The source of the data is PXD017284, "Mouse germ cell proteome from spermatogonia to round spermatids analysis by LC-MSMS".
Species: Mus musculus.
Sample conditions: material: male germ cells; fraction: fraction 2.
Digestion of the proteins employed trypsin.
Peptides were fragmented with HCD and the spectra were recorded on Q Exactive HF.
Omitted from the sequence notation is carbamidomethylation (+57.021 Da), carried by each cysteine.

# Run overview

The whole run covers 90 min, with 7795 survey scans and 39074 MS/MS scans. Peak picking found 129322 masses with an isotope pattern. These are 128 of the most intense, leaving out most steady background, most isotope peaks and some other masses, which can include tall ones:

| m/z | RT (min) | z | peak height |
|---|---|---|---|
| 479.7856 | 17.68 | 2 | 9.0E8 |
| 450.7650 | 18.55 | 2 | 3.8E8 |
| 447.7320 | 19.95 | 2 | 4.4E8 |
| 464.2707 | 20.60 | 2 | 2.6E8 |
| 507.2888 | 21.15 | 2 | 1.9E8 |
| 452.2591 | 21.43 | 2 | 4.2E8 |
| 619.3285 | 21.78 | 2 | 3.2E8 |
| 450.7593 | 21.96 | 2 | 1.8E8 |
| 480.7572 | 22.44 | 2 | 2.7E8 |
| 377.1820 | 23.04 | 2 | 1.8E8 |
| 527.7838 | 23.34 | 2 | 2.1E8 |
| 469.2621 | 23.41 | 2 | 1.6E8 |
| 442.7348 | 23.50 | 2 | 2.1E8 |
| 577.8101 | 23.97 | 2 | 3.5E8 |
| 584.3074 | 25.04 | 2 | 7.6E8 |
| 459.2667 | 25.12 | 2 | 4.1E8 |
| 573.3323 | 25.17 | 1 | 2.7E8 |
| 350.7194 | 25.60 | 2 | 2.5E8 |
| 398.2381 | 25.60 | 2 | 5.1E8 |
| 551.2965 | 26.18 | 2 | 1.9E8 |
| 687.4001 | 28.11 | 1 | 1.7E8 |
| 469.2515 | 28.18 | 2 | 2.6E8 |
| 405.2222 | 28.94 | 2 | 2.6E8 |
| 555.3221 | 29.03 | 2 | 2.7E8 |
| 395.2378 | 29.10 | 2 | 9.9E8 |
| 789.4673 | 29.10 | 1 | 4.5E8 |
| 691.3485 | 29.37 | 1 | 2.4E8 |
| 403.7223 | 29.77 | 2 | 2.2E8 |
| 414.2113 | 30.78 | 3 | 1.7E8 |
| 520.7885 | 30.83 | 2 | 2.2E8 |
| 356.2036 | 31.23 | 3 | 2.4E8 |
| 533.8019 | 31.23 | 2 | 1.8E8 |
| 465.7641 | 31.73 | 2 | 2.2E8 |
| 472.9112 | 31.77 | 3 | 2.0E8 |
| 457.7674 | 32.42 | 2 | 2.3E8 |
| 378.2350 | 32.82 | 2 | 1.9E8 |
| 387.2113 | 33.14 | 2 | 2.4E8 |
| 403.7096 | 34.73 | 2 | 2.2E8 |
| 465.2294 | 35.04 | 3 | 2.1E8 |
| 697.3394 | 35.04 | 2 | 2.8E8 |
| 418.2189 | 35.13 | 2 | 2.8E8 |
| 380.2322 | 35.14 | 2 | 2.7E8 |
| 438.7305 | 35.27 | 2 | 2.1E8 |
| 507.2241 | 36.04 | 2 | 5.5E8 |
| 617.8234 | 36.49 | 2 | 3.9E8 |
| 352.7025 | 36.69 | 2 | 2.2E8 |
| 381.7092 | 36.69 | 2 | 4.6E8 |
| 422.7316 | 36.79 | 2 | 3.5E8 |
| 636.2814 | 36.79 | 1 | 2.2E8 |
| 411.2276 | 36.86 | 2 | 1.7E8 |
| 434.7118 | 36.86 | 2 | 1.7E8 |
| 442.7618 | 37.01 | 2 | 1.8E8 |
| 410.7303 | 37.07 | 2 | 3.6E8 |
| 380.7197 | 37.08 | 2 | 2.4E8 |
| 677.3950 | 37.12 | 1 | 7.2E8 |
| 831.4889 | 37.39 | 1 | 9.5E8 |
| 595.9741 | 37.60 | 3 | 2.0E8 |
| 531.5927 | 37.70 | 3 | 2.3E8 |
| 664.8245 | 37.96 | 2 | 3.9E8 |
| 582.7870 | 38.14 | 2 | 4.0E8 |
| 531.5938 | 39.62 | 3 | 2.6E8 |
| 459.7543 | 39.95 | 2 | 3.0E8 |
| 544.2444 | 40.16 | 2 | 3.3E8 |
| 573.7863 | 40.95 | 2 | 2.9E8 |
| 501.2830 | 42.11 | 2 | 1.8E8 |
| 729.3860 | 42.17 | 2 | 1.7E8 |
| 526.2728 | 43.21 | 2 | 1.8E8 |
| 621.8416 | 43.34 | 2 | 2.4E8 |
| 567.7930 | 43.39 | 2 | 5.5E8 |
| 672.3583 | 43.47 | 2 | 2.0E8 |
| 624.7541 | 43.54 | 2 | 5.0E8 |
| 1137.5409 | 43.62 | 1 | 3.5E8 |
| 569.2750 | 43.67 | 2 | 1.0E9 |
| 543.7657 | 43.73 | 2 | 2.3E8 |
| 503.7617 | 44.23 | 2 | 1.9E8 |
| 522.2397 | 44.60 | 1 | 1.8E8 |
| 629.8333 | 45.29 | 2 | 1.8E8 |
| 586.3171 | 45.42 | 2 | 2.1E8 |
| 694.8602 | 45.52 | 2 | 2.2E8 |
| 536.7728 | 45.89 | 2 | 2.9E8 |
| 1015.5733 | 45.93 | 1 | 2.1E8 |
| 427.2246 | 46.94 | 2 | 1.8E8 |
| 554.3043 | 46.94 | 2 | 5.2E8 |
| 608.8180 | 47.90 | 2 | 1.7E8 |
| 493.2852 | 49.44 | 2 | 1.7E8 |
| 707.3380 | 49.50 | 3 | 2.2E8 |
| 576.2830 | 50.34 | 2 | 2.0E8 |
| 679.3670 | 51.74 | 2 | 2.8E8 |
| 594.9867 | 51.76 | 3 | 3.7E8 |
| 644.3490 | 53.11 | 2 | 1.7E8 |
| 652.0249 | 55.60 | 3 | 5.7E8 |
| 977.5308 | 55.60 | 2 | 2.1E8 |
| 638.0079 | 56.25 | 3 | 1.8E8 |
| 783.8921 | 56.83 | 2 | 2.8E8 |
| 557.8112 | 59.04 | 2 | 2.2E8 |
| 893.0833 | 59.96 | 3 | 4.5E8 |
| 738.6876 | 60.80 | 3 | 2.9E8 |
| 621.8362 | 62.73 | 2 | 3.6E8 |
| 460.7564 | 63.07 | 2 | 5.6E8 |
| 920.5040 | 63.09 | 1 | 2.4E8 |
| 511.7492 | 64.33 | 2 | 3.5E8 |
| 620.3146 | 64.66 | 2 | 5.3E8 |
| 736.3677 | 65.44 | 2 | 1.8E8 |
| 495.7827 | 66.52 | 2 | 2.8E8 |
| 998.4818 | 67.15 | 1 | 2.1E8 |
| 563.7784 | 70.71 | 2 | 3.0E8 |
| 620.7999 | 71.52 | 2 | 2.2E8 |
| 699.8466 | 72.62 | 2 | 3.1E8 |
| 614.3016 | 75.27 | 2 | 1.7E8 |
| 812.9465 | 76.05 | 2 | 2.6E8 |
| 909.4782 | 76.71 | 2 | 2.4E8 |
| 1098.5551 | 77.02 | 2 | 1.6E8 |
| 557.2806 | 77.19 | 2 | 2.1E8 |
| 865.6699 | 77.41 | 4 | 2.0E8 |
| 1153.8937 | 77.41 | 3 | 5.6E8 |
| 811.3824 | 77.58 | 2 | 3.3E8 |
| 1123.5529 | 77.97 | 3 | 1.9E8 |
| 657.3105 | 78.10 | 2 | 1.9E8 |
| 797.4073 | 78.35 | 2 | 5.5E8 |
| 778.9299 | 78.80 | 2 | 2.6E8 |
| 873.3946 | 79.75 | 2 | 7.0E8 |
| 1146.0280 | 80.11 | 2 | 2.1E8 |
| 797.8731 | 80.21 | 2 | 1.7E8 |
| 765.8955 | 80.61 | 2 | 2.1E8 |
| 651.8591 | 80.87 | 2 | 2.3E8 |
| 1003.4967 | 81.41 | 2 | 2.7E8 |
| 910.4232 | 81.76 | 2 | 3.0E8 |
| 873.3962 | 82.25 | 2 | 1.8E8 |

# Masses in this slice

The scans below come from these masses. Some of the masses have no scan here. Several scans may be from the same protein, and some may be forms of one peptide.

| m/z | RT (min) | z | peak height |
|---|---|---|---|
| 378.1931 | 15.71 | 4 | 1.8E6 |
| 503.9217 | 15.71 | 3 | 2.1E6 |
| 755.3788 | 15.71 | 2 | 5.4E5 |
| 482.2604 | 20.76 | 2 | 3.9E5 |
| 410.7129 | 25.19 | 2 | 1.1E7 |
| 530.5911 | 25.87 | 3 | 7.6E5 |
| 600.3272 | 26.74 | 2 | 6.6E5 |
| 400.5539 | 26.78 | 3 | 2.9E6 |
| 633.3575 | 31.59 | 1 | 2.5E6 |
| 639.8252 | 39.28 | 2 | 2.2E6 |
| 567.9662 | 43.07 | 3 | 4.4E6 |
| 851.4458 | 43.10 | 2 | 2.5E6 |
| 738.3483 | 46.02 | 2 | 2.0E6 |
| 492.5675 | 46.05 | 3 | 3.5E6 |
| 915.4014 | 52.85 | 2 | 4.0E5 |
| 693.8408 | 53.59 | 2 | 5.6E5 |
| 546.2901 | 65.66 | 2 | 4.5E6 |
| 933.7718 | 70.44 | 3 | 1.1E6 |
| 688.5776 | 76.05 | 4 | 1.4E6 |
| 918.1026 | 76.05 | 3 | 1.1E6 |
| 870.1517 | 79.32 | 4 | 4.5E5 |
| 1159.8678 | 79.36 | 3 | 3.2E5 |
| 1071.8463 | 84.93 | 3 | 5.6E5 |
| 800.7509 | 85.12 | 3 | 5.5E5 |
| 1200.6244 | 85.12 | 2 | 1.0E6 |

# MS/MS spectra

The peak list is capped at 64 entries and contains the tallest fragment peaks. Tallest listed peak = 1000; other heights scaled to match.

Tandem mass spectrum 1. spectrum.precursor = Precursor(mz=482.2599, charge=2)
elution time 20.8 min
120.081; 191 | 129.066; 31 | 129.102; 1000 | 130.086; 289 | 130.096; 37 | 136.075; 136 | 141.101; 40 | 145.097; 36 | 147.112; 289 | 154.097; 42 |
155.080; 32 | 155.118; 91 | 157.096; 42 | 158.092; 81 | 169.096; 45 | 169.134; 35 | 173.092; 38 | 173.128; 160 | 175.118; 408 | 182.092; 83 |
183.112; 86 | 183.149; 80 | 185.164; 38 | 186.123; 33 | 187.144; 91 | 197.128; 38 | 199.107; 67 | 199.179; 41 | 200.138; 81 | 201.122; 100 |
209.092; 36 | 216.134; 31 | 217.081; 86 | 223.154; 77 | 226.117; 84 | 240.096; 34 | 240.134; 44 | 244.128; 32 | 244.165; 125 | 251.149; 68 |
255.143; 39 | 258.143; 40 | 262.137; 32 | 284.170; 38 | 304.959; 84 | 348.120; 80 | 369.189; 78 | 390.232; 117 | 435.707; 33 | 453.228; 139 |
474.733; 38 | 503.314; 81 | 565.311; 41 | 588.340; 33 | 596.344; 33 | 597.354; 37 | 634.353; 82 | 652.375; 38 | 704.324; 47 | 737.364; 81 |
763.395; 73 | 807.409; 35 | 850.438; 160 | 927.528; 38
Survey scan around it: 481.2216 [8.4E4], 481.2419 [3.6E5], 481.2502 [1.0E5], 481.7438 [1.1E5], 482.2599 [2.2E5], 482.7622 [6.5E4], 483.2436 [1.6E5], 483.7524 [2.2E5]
Candidate: LSEMIKDK
Posterior probability: 99%
Protein: Dynein light chain Tctex-type protein 2B (Dynlt2b, Q9CQ66)
Annotation: 129.102 (y(1)-H2O) | 130.086 (y(1)-NH3) | 147.112 (y(1)) | 173.128 (a(2)) | 183.112 (b(2)-H2O) | 201.122 (b(2)) | 244.128 (y(2)-H2O) | 262.137 (y(2)) | 348.120 (internal SEM) | 390.232 (y(3)) | 503.314 (y(4)) | 634.353 (y(5)) | 763.395 (y(6))

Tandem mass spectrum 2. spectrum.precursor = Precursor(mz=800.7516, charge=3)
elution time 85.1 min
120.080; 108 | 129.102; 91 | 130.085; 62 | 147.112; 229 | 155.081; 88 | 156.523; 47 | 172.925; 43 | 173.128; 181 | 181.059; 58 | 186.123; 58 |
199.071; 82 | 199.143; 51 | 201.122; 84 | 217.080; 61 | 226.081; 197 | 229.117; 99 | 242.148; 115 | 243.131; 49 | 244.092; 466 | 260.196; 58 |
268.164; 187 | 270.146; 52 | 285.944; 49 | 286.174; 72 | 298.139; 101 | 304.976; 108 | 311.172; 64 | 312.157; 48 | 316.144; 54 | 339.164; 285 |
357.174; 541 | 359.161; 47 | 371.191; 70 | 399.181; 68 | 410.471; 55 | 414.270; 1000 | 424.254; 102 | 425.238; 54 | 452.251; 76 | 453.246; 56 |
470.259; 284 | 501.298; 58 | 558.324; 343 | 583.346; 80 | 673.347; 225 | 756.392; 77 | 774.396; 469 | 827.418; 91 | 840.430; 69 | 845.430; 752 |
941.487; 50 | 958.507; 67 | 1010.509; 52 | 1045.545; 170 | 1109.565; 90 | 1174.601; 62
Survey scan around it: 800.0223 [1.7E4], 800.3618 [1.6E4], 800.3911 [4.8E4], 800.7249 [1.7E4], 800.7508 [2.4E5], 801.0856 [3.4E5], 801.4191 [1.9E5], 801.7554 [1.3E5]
Candidate: ENLILQETSVVESLATDGSPGLK
Posterior probability: 99%
Protein: Nonsense-mediated mRNA decay factor SMG7 (Smg7, Q5RJH6)
Annotation: 129.102 (y(1)-H2O) | 130.085 (y(1)-NH3) | 147.112 (y(1)) | 155.081 (internal PG) | 173.128 (internal SL-CO) | 199.071 (internal ES-H2O) | 199.143 (internal VV) | 201.122 (internal SL) | 217.080 (internal ES) | 226.081 (b(2)-H2O) | 229.117 (internal VE) | 242.148 (y(5)-H2O++) | 244.092 (b(2)) | 260.196 (y(2)) | 268.164 (internal PGL) | 286.174 (internal SVV) | 339.164 (b(3)-H2O) | 357.174 (b(3)) | 371.191 (internal LQE) | 414.270 (y(4)) | 452.251 (b(4)-H2O) | 470.259 (b(4)) | 501.298 (y(5)) | 558.324 (y(6)) | 583.346 (b(5)) | 673.347 (y(7)) | 756.392 (y(8)-H2O) | 774.396 (y(8)) | 827.418 (y(9)-H2O) | 840.430 (b(7)) | 845.430 (y(9)) | 941.487 (b(8)) | 958.507 (y(10)) | 1010.509 (b(9)-H2O) | 1045.545 (y(11)) | 1109.565 (b(10)-H2O) | 1174.601 (y(12))

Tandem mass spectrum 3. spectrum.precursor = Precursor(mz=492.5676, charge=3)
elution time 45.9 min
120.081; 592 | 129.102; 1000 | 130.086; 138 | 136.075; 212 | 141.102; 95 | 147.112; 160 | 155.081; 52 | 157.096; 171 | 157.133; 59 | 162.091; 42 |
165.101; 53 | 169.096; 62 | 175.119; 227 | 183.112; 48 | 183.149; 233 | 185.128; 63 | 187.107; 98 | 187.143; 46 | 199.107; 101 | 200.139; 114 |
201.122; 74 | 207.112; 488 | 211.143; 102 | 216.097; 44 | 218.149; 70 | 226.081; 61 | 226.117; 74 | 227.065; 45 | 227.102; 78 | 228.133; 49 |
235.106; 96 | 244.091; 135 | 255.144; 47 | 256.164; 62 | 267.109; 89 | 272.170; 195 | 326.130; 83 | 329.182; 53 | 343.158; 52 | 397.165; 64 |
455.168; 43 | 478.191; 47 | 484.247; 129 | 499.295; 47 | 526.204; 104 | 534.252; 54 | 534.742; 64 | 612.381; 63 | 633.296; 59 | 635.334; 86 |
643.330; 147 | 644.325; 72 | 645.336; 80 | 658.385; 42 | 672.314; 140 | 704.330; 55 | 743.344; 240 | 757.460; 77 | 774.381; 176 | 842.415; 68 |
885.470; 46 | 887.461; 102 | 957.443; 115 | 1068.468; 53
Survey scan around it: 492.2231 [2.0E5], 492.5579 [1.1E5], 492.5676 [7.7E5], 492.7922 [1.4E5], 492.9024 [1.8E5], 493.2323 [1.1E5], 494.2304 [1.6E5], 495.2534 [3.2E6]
Candidate: GVSFQDVAGMHEAK
Posterior probability: 99%
Protein: Mitochondrial inner membrane m-AAA protease component paraplegin (Spg7, Q3ULF4)
Annotation: 120.081 (imm F) | 129.102 (a(2)) | 130.086 (y(1)-NH3) | 147.112 (y(1)) | 157.096 (b(2)) | 169.096 (internal VS-H2O) | 187.107 (internal VS) | 200.139 (y(2)-H2O) | 201.122 (y(2)-NH3) | 207.112 (internal SF-CO) | 216.097 (internal QD-CO) | 218.149 (y(2)) | 226.117 (b(3)-H2O) | 228.133 (internal VAG) | 235.106 (internal SF) | 244.091 (internal QD) | 267.109 (internal HE) | 329.182 (y(3)-H2O) | 343.158 (internal QDV) | 397.165 (internal AGMH) | 455.168 (internal GMHE) | 478.191 (internal SFQD) | 484.247 (y(4)) | 534.252 (y(10)-H2O++) | 534.742 (y(10)-NH3++) | 672.314 (y(6)) | 743.344 (y(7)) | 842.415 (y(8)) | 957.443 (y(9)) | 1068.468 (y(10)-NH3)

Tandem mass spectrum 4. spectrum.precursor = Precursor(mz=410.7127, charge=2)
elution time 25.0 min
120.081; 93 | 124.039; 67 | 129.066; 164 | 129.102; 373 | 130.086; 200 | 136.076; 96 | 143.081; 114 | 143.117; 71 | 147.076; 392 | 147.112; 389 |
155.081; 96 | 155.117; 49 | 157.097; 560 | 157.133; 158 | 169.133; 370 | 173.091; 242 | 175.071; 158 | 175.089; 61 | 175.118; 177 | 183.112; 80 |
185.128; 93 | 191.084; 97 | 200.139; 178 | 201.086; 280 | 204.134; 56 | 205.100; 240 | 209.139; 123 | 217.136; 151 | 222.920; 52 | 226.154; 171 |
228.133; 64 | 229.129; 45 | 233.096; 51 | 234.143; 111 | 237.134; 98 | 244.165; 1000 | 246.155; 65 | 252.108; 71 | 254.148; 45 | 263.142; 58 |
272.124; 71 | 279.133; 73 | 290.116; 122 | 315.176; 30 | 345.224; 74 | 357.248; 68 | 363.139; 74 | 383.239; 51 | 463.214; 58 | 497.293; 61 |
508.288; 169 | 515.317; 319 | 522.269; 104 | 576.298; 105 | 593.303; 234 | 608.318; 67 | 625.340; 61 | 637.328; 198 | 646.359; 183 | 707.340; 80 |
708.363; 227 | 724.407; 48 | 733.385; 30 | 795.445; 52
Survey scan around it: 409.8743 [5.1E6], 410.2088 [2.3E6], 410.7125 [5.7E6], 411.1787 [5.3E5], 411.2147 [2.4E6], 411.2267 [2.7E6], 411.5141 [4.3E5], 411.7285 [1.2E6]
Candidate: LMLNDSK
Posterior probability: 80%
Close rivals: MLLNDSK [5%]
Different peptides fit this precursor.
Protein: E3 ubiquitin-protein ligase UBR2 (Ubr2, Q6WKZ8), if the peptide is right
Annotation under the best match: 129.102 (y(1)-H2O) | 130.086 (y(1)-NH3) | 147.112 (y(1)) | 217.136 (a(2)) | 234.143 (y(2)) | 463.214 (y(4)) | 576.298 (y(5)) | 707.340 (y(6))
Further peaks fit a co-eluting peptide: TMAEAVQNHVK (3+, m/z 409.87): 233.096 (b(2)) | 383.239 (y(3)) | 625.340 (y(5)) | 724.407 (y(6)) | 795.445 (y(7))

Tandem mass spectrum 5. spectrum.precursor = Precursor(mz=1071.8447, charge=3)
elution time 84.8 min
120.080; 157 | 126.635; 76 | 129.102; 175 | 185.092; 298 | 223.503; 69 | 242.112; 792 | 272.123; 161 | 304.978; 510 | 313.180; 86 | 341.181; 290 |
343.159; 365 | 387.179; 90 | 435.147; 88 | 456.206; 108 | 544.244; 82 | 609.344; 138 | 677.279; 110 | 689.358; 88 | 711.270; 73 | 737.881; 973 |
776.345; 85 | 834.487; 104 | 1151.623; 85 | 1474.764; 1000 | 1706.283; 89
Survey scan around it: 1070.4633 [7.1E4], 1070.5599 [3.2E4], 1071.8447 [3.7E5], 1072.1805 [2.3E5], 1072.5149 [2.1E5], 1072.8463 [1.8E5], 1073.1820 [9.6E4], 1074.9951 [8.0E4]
Candidate: (ac)-AAGVDFGDLELFEAFDPPEESTPKPVHTR
Posterior probability: 90%
Protein: Zinc finger CCHC domain-containing protein 8 (Zcchc8, Q9CYA6)
Annotation: 120.080 (imm F) | 185.092 (b(2)) | 242.112 (b(3)) | 272.123 (internal GVD) | 341.181 (b(4)) | 343.159 (internal AGVD) | 435.147 (internal DFGD) | 456.206 (b(5)) | 609.344 (y(5)) | 689.358 (y(12)++) | 737.881 (y(13)++) | 834.487 (y(7)) | 1151.623 (y(10)) | 1474.764 (y(13))

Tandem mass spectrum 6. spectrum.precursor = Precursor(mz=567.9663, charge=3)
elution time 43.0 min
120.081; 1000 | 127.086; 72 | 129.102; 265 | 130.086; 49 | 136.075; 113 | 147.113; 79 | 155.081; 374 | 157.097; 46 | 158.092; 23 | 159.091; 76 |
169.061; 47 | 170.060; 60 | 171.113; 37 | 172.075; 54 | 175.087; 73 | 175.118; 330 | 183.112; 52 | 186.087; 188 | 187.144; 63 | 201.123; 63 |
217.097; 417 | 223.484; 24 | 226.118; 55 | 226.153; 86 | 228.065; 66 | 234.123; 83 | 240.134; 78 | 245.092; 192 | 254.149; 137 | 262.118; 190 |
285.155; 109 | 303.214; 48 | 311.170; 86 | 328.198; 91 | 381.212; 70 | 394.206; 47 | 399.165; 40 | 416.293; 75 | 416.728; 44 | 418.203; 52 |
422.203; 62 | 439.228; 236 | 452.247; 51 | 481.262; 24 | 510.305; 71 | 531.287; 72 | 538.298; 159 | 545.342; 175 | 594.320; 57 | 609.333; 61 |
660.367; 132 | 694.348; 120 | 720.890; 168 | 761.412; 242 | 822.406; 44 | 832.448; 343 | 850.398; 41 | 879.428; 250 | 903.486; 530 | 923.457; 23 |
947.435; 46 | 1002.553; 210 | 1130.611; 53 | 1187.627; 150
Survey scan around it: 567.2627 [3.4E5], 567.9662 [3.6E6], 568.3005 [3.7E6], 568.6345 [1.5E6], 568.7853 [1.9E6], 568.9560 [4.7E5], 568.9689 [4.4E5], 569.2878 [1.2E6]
Candidate: FNPGVGQVAATDEIKR
Posterior probability: 99%
Protein: E3 ubiquitin-protein ligase UBR2 (Ubr2, Q6WKZ8)
Annotation: 120.081 (imm F) | 127.086 (internal PG-CO) | 129.102 (internal GV-CO) | 155.081 (internal PG) | 157.097 (internal GV) | 158.092 (y(1)-NH3) | 171.113 (internal VA) | 175.118 (y(1)) | 186.087 (internal GQ) | 234.123 (a(2)) | 245.092 (b(2)-NH3) | 254.149 (internal PGV) | 262.118 (b(2)) | 285.155 (internal VGQ) | 303.214 (y(2)) | 311.170 (internal PGVG) | 381.212 (y(6)++) | 399.165 (b(4)-NH3) | 416.293 (y(3)) | 416.728 (y(7)++) | 439.228 (internal PGVGQ) | 452.247 (y(8)++) | 538.298 (internal PGVGQV) | 545.342 (y(4)) | 594.320 (y(11)++) | 660.367 (y(5)) | 720.890 (y(14)++) | 761.412 (y(6)) | 832.448 (y(7)) | 903.486 (y(8)) | 1002.553 (y(9)) | 1130.611 (y(10)) | 1187.627 (y(11))
Further peaks fit a co-eluting peptide: GSIGQYIQDR (2+, m/z 568.79): 418.203 (y(3)) | 531.287 (y(4)) | 694.348 (y(5)) | 822.406 (y(6)) | 879.428 (y(7))

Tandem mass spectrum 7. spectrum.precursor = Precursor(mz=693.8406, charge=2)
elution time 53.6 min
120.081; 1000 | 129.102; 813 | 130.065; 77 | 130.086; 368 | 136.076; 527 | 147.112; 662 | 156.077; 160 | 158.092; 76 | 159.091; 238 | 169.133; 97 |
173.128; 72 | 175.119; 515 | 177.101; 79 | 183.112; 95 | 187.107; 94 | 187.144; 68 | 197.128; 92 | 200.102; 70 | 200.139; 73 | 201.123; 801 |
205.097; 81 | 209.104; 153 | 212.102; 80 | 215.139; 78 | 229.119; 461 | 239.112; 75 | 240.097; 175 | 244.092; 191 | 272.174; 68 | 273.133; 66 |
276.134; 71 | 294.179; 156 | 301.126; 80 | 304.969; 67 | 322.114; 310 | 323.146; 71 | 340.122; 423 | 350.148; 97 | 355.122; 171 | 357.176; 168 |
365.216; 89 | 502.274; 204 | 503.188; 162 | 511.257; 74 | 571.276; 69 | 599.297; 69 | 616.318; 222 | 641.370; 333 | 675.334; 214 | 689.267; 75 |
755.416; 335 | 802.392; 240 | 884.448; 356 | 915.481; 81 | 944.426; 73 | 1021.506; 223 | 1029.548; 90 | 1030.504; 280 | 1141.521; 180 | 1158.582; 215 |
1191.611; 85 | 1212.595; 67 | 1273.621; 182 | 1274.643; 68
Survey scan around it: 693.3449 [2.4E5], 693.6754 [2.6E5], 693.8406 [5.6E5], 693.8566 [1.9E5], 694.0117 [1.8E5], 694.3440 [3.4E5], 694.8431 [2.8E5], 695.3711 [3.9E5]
Candidate: VEQDLWNHAFK
Posterior probability: 99%
Protein: Nonsense-mediated mRNA decay factor SMG7 (Smg7, Q5RJH6)
Annotation: 120.081 (imm F) | 129.102 (y(1)-H2O) | 130.086 (y(1)-NH3) | 147.112 (y(1)) | 159.091 (imm W) | 201.123 (a(2)) | 209.104 (internal HA) | 229.119 (b(2)) | 244.092 (internal QD) | 273.133 (internal WN-CO) | 294.179 (y(2)) | 301.126 (internal WN) | 323.146 (internal NHA) | 357.176 (b(3)) | 365.216 (y(3)) | 502.274 (y(4)) | 571.276 (y(9)-NH3++) | 599.297 (y(5)-NH3) | 616.318 (y(5)) | 802.392 (y(6)) | 915.481 (y(7)) | 1030.504 (y(8)) | 1141.521 (y(9)-NH3) | 1158.582 (y(9))

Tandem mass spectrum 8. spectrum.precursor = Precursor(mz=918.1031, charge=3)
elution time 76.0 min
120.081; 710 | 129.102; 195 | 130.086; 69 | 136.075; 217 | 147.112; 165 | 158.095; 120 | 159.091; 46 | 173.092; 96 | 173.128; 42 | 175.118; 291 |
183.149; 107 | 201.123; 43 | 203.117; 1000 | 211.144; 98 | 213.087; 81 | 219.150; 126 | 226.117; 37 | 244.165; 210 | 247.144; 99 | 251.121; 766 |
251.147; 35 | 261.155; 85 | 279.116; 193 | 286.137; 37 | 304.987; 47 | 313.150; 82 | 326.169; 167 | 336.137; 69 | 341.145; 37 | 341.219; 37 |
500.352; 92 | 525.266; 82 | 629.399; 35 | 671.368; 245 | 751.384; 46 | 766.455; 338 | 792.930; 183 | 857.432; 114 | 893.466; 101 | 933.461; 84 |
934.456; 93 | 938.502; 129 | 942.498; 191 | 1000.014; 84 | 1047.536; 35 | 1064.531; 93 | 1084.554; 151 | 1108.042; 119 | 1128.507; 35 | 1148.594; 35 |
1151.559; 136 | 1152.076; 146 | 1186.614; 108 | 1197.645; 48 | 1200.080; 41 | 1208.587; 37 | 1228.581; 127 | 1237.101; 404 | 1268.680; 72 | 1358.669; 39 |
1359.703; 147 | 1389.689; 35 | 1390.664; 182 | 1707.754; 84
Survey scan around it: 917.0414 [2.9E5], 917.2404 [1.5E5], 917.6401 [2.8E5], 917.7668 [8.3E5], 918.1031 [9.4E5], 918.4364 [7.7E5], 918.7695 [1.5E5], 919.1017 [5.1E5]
Candidate: FMGNSSEDALDRELTFGDHELVIR picked at isotope +1
Posterior probability: 99%
Protein: Sodium/hydrogen exchanger 6 (Slc9a6, A1L3P4)
Annotation: 120.081 (imm F) | 158.095 (y(1)-NH3) | 175.118 (y(1)) | 251.121 (a(2)) | 279.116 (b(2)) | 336.137 (b(3)) | 500.352 (y(4)) | 629.399 (y(5)) | 766.455 (y(6)) | 792.930 (y(13)++) | 938.502 (y(8)) | 942.498 (y(16)++) | 1000.014 (y(17)++) | 1064.531 (y(18)++) | 1108.042 (y(19)++) | 1151.559 (y(20)++) | 1186.614 (y(10)) | 1200.080 (y(21)-NH3++) | 1208.587 (y(21)++) | 1228.581 (y(22)-NH3++) | 1237.101 (y(22)++)

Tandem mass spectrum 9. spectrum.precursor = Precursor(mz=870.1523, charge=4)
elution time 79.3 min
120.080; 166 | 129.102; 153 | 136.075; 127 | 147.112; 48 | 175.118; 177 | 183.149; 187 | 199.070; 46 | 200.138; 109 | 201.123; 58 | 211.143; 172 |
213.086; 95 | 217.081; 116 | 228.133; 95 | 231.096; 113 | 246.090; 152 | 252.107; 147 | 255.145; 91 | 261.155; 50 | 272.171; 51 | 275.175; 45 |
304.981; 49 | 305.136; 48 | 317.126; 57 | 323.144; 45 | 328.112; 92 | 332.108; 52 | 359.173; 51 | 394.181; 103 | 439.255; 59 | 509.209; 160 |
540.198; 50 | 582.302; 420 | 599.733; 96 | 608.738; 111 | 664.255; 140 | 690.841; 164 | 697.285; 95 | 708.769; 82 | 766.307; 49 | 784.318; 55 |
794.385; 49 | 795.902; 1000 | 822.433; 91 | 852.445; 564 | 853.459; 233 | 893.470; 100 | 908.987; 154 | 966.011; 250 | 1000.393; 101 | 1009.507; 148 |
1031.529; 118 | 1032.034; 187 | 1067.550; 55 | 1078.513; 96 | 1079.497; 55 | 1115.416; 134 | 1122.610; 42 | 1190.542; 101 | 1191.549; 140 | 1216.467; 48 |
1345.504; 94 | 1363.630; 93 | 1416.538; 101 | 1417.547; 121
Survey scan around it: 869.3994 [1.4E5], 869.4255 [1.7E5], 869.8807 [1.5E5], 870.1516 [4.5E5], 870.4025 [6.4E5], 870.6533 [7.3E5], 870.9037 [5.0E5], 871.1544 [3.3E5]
Candidate: HNAADTSSSEDTEAMNIIPIPEGFRPDFYPR
Posterior probability: 99%
Protein: E3 ubiquitin-protein ligase UBR2 (Ubr2, Q6WKZ8)
Annotation: 120.080 (imm F) | 136.075 (imm Y) | 175.118 (y(1)) | 183.149 (internal IP-CO) | 199.070 (internal DT-H2O) | 200.138 (internal NI-CO) | 211.143 (internal IP) | 213.086 (internal PD) | 217.081 (internal DT) | 228.133 (internal NI) | 231.096 (internal TE) | 246.090 (internal MN) | 252.107 (b(2)) | 255.145 (y(2)-NH3) | 272.171 (y(2)) | 305.136 (b(3)-H2O) | 317.126 (internal AMN) | 323.144 (b(3)) | 332.108 (internal SED) | 359.173 (internal MNI) | 394.181 (b(4)) | 509.209 (b(5)) | 582.302 (y(4)) | 599.733 (b(12)-H2O++) | 608.738 (b(12)++) | 664.255 (b(13)-H2O++) | 690.841 (y(11)++) | 697.285 (b(7)) | 708.769 (b(14)++) | 766.307 (b(8)-H2O) | 784.318 (b(8)) | 794.385 (y(6)) | 795.902 (y(13)++) | 852.445 (y(14)++) | 908.987 (y(15)++) | 966.011 (y(16)++) | 1000.393 (b(10)) | 1031.529 (y(17)++) | 1032.034 (y(17)++ isotope) | 1115.416 (b(11)) | 1216.467 (b(12)) | 1345.504 (b(13)) | 1363.630 (y(11)-NH3) | 1416.538 (b(14)) | 1417.547 (b(14) isotope)

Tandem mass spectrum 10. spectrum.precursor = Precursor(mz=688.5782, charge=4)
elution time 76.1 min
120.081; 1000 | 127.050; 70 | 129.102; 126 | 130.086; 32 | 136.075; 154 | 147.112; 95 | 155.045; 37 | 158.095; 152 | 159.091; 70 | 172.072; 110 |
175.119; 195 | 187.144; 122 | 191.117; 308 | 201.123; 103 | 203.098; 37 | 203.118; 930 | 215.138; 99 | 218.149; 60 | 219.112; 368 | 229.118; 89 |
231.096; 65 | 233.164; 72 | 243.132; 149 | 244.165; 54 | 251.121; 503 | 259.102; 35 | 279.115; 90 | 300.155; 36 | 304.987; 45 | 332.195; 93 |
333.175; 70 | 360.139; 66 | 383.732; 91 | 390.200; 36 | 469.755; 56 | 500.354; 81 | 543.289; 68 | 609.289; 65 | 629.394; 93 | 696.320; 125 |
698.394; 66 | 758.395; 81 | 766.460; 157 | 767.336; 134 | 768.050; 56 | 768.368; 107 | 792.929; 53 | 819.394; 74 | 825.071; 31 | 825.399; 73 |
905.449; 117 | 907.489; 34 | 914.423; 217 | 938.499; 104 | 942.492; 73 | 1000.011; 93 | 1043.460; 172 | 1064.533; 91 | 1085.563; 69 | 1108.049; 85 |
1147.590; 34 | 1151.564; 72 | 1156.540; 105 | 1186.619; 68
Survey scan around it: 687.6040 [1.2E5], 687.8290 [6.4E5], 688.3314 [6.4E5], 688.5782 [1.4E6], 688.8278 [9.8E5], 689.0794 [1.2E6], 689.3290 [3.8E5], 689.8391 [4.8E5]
Candidate: FMGNSSEDALDRELTFGDHELVIR
Posterior probability: 99%
Protein: Sodium/hydrogen exchanger 6 (Slc9a6, A1L3P4)
Annotation: 120.081 (imm F) | 158.095 (y(1)-NH3) | 175.119 (y(1)) | 251.121 (a(2)) | 259.102 (internal GNS) | 279.115 (b(2)) | 300.155 (internal DAL) | 383.732 (y(6)++) | 469.755 (y(8)++) | 500.354 (y(4)) | 543.289 (y(9)++) | 629.394 (y(5)) | 766.460 (y(6)) | 768.050 (y(20)+++) | 792.929 (y(13)++) | 825.071 (y(22)+++) | 825.399 (y(22)+++ isotope) | 938.499 (y(8)) | 942.492 (y(16)++) | 1000.011 (y(17)++) | 1064.533 (y(18)++) | 1085.563 (y(9)) | 1108.049 (y(19)++) | 1151.564 (y(20)++) | 1186.619 (y(10))

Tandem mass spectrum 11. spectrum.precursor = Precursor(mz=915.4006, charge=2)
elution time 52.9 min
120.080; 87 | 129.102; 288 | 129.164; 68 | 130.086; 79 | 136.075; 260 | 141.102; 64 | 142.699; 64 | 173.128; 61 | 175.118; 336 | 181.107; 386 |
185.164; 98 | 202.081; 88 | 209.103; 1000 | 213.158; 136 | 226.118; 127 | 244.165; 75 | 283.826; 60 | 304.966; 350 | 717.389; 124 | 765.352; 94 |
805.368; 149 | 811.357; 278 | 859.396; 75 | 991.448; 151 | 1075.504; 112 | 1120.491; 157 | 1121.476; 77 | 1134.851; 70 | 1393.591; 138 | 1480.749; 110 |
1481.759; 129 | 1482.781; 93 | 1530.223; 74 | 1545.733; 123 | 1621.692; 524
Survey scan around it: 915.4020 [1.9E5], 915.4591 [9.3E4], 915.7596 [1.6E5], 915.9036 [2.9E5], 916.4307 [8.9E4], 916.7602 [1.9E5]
Candidate: HAPMGTCWGDISENVR
Posterior probability: 90%
Protein: MBT domain-containing protein 1 (Mbtd1, Q6P5G3)
Annotation: 175.118 (y(1)) | 181.107 (a(2)) | 209.103 (b(2)) | 717.389 (y(6)) | 811.357 (y(14)++) | 1075.504 (y(9)) | 1393.591 (y(12)) | 1621.692 (y(14))

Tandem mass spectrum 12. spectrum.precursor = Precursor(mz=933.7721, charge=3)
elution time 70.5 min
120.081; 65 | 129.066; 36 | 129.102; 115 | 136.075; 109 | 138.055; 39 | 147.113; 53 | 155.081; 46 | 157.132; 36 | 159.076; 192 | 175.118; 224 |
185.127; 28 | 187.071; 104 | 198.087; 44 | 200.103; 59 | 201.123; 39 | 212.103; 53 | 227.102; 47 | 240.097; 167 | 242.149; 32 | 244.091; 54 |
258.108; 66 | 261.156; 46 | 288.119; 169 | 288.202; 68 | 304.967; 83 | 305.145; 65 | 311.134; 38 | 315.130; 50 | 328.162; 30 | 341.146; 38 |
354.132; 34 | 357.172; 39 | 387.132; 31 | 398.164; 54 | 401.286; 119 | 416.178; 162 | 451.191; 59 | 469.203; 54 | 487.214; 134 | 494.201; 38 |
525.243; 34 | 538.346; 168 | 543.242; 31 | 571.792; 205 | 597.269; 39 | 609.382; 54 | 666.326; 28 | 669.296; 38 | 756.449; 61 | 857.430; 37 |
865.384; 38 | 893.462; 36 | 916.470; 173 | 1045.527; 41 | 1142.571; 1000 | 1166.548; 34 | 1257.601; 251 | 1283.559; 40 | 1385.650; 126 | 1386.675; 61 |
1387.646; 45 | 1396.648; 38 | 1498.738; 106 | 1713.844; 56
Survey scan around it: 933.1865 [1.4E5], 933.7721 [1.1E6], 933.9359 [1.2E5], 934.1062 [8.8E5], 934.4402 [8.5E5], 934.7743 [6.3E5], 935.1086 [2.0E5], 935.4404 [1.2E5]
Candidate: TGEQAQGTQGQGSALQDPECFAHLLR
Posterior probability: 99%
Protein: Menin (Men1, O88559)
Annotation: 120.081 (imm F) | 157.132 (internal AL-CO) | 159.076 (b(2)) | 175.118 (y(1)) | 185.127 (internal AL) | 187.071 (internal GE) | 200.103 (internal QA) | 227.102 (internal PE) | 240.097 (internal EQ-H2O) | 242.149 (internal LQ) | 244.091 (internal QD) | 258.108 (internal EQ) | 288.119 (b(3)) | 288.202 (y(2)) | 315.130 (internal GEQ) | 328.162 (internal QAQ) | 341.146 (internal QDP) | 387.132 (internal PEC) | 398.164 (b(4)-H2O) | 401.286 (y(3)) | 416.178 (b(4)) | 469.203 (b(5)-H2O) | 487.214 (b(5)) | 538.346 (y(4)) | 571.792 (y(9)++) | 597.269 (b(6)-H2O) | 609.382 (y(5)) | 756.449 (y(6)) | 857.430 (y(15)++) | 916.470 (y(7)) | 1045.527 (y(8)) | 1142.571 (y(9)) | 1257.601 (y(10)) | 1283.559 (b(14)-H2O) | 1385.650 (y(11)) | 1396.648 (b(15)-H2O) | 1498.738 (y(12)) | 1713.844 (y(15))

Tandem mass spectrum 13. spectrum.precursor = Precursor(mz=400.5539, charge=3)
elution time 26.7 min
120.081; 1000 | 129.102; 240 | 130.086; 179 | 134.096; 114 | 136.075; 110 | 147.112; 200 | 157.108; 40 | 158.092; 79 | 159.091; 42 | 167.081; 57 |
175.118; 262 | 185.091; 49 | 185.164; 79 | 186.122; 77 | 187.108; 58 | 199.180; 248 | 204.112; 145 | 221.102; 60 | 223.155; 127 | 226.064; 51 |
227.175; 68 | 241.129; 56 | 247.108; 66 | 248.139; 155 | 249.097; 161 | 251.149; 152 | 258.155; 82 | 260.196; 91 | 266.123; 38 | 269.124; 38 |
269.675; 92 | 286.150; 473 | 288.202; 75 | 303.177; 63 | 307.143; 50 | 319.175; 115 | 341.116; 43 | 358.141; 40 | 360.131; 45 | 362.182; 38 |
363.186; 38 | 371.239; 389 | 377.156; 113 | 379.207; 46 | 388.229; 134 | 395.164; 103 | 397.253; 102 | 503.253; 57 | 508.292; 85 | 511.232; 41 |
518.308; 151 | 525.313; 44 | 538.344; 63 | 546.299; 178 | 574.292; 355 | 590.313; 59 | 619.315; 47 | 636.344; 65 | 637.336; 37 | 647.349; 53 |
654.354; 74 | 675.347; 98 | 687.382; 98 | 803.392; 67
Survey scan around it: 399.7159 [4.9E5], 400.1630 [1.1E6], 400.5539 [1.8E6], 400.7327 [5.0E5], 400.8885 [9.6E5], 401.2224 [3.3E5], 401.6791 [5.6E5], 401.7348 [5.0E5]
Candidate: REIFEQHLK
Posterior probability: 99%
Protein: Mitochondrial inner membrane m-AAA protease component paraplegin (Spg7, Q3ULF4)
Annotation: 120.081 (imm F) | 129.102 (y(1)-H2O) | 130.086 (y(1)-NH3) | 147.112 (y(1)) | 223.155 (internal HL-CO) | 251.149 (internal HL) | 258.155 (a(2)) | 260.196 (y(2)) | 266.123 (internal QH) | 269.124 (b(2)-NH3) | 286.150 (b(2)) | 371.239 (a(3)) | 377.156 (internal EQH-H2O) | 379.207 (internal QHL) | 395.164 (internal EQH) | 397.253 (y(3)) | 508.292 (y(4)-NH3) | 518.308 (a(4)) | 525.313 (y(4)) | 546.299 (b(4)) | 636.344 (y(5)-H2O) | 647.349 (a(5)) | 654.354 (y(5)) | 675.347 (b(5)) | 803.392 (b(6))

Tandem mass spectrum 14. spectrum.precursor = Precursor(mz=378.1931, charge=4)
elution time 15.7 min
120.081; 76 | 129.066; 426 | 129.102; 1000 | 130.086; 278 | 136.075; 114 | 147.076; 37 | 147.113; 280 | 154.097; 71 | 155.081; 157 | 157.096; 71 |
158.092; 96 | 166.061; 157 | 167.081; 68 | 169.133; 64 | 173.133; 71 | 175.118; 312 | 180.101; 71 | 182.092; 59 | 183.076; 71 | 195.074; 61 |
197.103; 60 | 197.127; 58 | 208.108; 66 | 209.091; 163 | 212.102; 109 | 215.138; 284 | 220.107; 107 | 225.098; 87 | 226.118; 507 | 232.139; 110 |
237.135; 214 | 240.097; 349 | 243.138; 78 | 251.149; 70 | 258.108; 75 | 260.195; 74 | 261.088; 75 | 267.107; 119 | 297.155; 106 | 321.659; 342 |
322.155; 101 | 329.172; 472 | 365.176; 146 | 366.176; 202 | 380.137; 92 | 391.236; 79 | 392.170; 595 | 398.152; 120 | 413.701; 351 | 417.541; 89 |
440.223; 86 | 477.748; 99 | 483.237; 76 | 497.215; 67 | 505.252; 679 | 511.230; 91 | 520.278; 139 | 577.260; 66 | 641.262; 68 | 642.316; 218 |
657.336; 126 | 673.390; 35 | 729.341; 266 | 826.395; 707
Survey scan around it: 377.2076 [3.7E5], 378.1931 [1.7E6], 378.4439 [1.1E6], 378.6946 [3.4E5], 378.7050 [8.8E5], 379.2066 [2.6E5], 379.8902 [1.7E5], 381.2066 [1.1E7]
Candidate: LEQANKPSHLCGR
Posterior probability: 99%
Protein: E3 ubiquitin-protein ligase UBR2 (Ubr2, Q6WKZ8)
Annotation: 158.092 (y(1)-NH3) | 175.118 (y(1)) | 215.138 (a(2)) | 232.139 (y(2)) | 321.659 (y(5)++) | 365.176 (y(6)++) | 392.170 (y(3)) | 413.701 (y(7)++) | 477.748 (y(8)++) | 505.252 (y(4)) | 642.316 (y(5)) | 729.341 (y(6)) | 826.395 (y(7))

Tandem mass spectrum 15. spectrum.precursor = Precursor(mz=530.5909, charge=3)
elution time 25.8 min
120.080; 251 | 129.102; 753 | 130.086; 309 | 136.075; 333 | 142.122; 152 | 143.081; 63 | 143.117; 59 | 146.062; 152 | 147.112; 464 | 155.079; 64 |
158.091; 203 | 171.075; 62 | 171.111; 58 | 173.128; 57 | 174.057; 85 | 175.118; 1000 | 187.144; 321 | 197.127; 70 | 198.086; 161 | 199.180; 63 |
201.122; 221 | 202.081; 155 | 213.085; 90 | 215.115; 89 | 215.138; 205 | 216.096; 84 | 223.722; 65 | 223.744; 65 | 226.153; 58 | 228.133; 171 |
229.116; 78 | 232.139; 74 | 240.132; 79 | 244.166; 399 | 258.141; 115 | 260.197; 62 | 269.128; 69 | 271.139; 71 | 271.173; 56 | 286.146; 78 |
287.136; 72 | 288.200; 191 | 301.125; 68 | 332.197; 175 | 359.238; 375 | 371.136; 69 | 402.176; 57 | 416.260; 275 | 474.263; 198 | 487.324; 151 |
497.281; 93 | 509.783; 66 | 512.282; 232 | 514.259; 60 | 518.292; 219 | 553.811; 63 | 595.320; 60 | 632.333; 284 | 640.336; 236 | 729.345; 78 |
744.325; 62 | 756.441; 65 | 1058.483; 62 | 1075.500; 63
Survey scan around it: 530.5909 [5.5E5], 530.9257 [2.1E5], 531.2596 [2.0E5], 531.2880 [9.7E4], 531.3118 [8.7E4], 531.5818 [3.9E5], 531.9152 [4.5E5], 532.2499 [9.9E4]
Candidate: ITYHGGNTNTGDALR
Posterior probability: 99%
Protein: Collagen, type XXII, alpha 1 (Col22a1, E9Q7P1)
Annotation: 136.075 (imm Y) | 158.091 (y(1)-NH3) | 175.118 (y(1)) | 187.144 (a(2)) | 197.127 (b(2)-H2O) | 215.138 (b(2)) | 271.173 (y(2)-NH3) | 288.200 (y(2)) | 359.238 (y(3)) | 402.176 (internal TYH) | 474.263 (y(4)) | 514.259 (y(5)-NH3) | 632.333 (y(6)) | 729.345 (y(7)-NH3) | 1058.483 (y(11)-NH3) | 1075.500 (y(11))

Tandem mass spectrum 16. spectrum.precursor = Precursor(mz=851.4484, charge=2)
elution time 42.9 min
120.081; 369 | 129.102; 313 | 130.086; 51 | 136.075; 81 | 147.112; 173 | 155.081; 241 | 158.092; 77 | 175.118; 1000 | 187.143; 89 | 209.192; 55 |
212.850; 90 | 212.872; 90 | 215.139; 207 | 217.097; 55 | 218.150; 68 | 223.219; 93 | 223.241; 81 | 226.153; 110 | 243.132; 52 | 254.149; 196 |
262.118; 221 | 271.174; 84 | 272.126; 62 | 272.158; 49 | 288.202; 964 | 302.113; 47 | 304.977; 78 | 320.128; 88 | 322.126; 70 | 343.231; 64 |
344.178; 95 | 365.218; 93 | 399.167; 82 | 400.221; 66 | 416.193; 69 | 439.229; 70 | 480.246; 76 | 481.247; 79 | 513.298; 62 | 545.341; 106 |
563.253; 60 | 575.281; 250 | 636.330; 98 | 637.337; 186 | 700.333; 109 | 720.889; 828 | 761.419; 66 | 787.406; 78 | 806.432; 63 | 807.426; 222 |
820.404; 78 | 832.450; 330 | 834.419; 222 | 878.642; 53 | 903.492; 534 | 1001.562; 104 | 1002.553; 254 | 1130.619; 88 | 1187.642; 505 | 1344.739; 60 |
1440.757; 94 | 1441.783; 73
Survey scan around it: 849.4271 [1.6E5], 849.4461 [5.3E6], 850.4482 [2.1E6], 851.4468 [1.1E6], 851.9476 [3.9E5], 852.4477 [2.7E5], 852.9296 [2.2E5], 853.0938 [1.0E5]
The same neutral mass as scan 6, in a different charge state and at about the same time. The peaks in common include scan 6's y(4), y(6), y(7), y(8), y(9), y(10), y(11) and y(14)++.
Candidate: FNPGVGQVAATDEIKR
Posterior probability: 99%
Protein: E3 ubiquitin-protein ligase UBR2 (Ubr2, Q6WKZ8)
Annotation: 120.081 (imm F) | 155.081 (internal PG) | 158.092 (y(1)-NH3) | 175.118 (y(1)) | 215.139 (internal EI-CO) | 243.132 (internal EI) | 254.149 (internal PGV) | 262.118 (b(2)) | 399.167 (b(4)-NH3) | 416.193 (b(4)) | 439.229 (internal PGVGQ) | 545.341 (y(4)) | 700.333 (b(7)) | 720.889 (y(14)++) | 761.419 (y(6)) | 832.450 (y(7)) | 903.492 (y(8)) | 1002.553 (y(9)) | 1130.619 (y(10)) | 1187.642 (y(11)) | 1440.757 (y(14))

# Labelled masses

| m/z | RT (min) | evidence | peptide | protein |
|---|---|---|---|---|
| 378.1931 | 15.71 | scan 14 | LEQANKPSHLCGR | Ubr2 |
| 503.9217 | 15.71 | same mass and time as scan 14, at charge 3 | LEQANKPSHLCGR | Ubr2 |
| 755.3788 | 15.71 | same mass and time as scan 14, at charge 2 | LEQANKPSHLCGR | Ubr2 |
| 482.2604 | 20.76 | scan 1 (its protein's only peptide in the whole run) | LSEMIKDK | Dynlt2b (rests on one peptide) |
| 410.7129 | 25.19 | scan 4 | LMLNDSK (uncertain) | Ubr2, if the peptide is right |
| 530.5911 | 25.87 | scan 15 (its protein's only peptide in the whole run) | ITYHGGNTNTGDALR | Col22a1 (rests on one peptide) |
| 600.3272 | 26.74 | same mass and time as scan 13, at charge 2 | REIFEQHLK | Spg7 |
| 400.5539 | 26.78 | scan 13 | REIFEQHLK | Spg7 |
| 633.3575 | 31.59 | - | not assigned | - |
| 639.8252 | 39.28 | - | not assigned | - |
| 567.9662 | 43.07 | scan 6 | FNPGVGQVAATDEIKR | Ubr2 |
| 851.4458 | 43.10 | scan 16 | FNPGVGQVAATDEIKR | Ubr2 |
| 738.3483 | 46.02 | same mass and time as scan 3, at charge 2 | GVSFQDVAGMHEAK | Spg7 |
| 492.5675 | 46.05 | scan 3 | GVSFQDVAGMHEAK | Spg7 |
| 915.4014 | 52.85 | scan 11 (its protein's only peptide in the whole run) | HAPMGTCWGDISENVR | Mbtd1 (rests on one peptide) |
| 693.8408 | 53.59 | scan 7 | VEQDLWNHAFK | Smg7 |
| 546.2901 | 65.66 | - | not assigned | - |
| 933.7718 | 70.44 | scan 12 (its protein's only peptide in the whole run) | TGEQAQGTQGQGSALQDPECFAHLLR | Men1 (rests on one peptide) |
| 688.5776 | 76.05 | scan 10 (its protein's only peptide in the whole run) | FMGNSSEDALDRELTFGDHELVIR | Slc9a6 (rests on one peptide) |
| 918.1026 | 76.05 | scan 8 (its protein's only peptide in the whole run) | FMGNSSEDALDRELTFGDHELVIR picked at isotope +1 | Slc9a6 (rests on one peptide) |
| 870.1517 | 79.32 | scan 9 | HNAADTSSSEDTEAMNIIPIPEGFRPDFYPR | Ubr2 |
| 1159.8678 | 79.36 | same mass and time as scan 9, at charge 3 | HNAADTSSSEDTEAMNIIPIPEGFRPDFYPR | Ubr2 |
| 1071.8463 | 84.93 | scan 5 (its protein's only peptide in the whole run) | (ac)-AAGVDFGDLELFEAFDPPEESTPKPVHTR | Zcchc8 (rests on one peptide) |
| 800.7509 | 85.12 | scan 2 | ENLILQETSVVESLATDGSPGLK | Smg7 |
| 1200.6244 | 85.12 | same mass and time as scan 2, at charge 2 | ENLILQETSVVESLATDGSPGLK | Smg7 |

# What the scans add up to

- Scans 2 and 7: 2 peptides of Nonsense-mediated mRNA decay factor SMG7 (Smg7, Q5RJH6). These scans cover residues 56-66 and 501-523 of its 1138 residues.
- Scans 3 and 13: 2 peptides of Mitochondrial inner membrane m-AAA protease component paraplegin (Spg7, Q3ULF4). These scans cover residues 305-318 and 486-494 of its 781 residues.
- Scans 6, 9, 14 and 16: 3 peptides of E3 ubiquitin-protein ligase UBR2 (Ubr2, Q6WKZ8). These scans cover residues 89-101, 765-780 and 1264-1294 of its 1755 residues. Scan 4 may belong here too.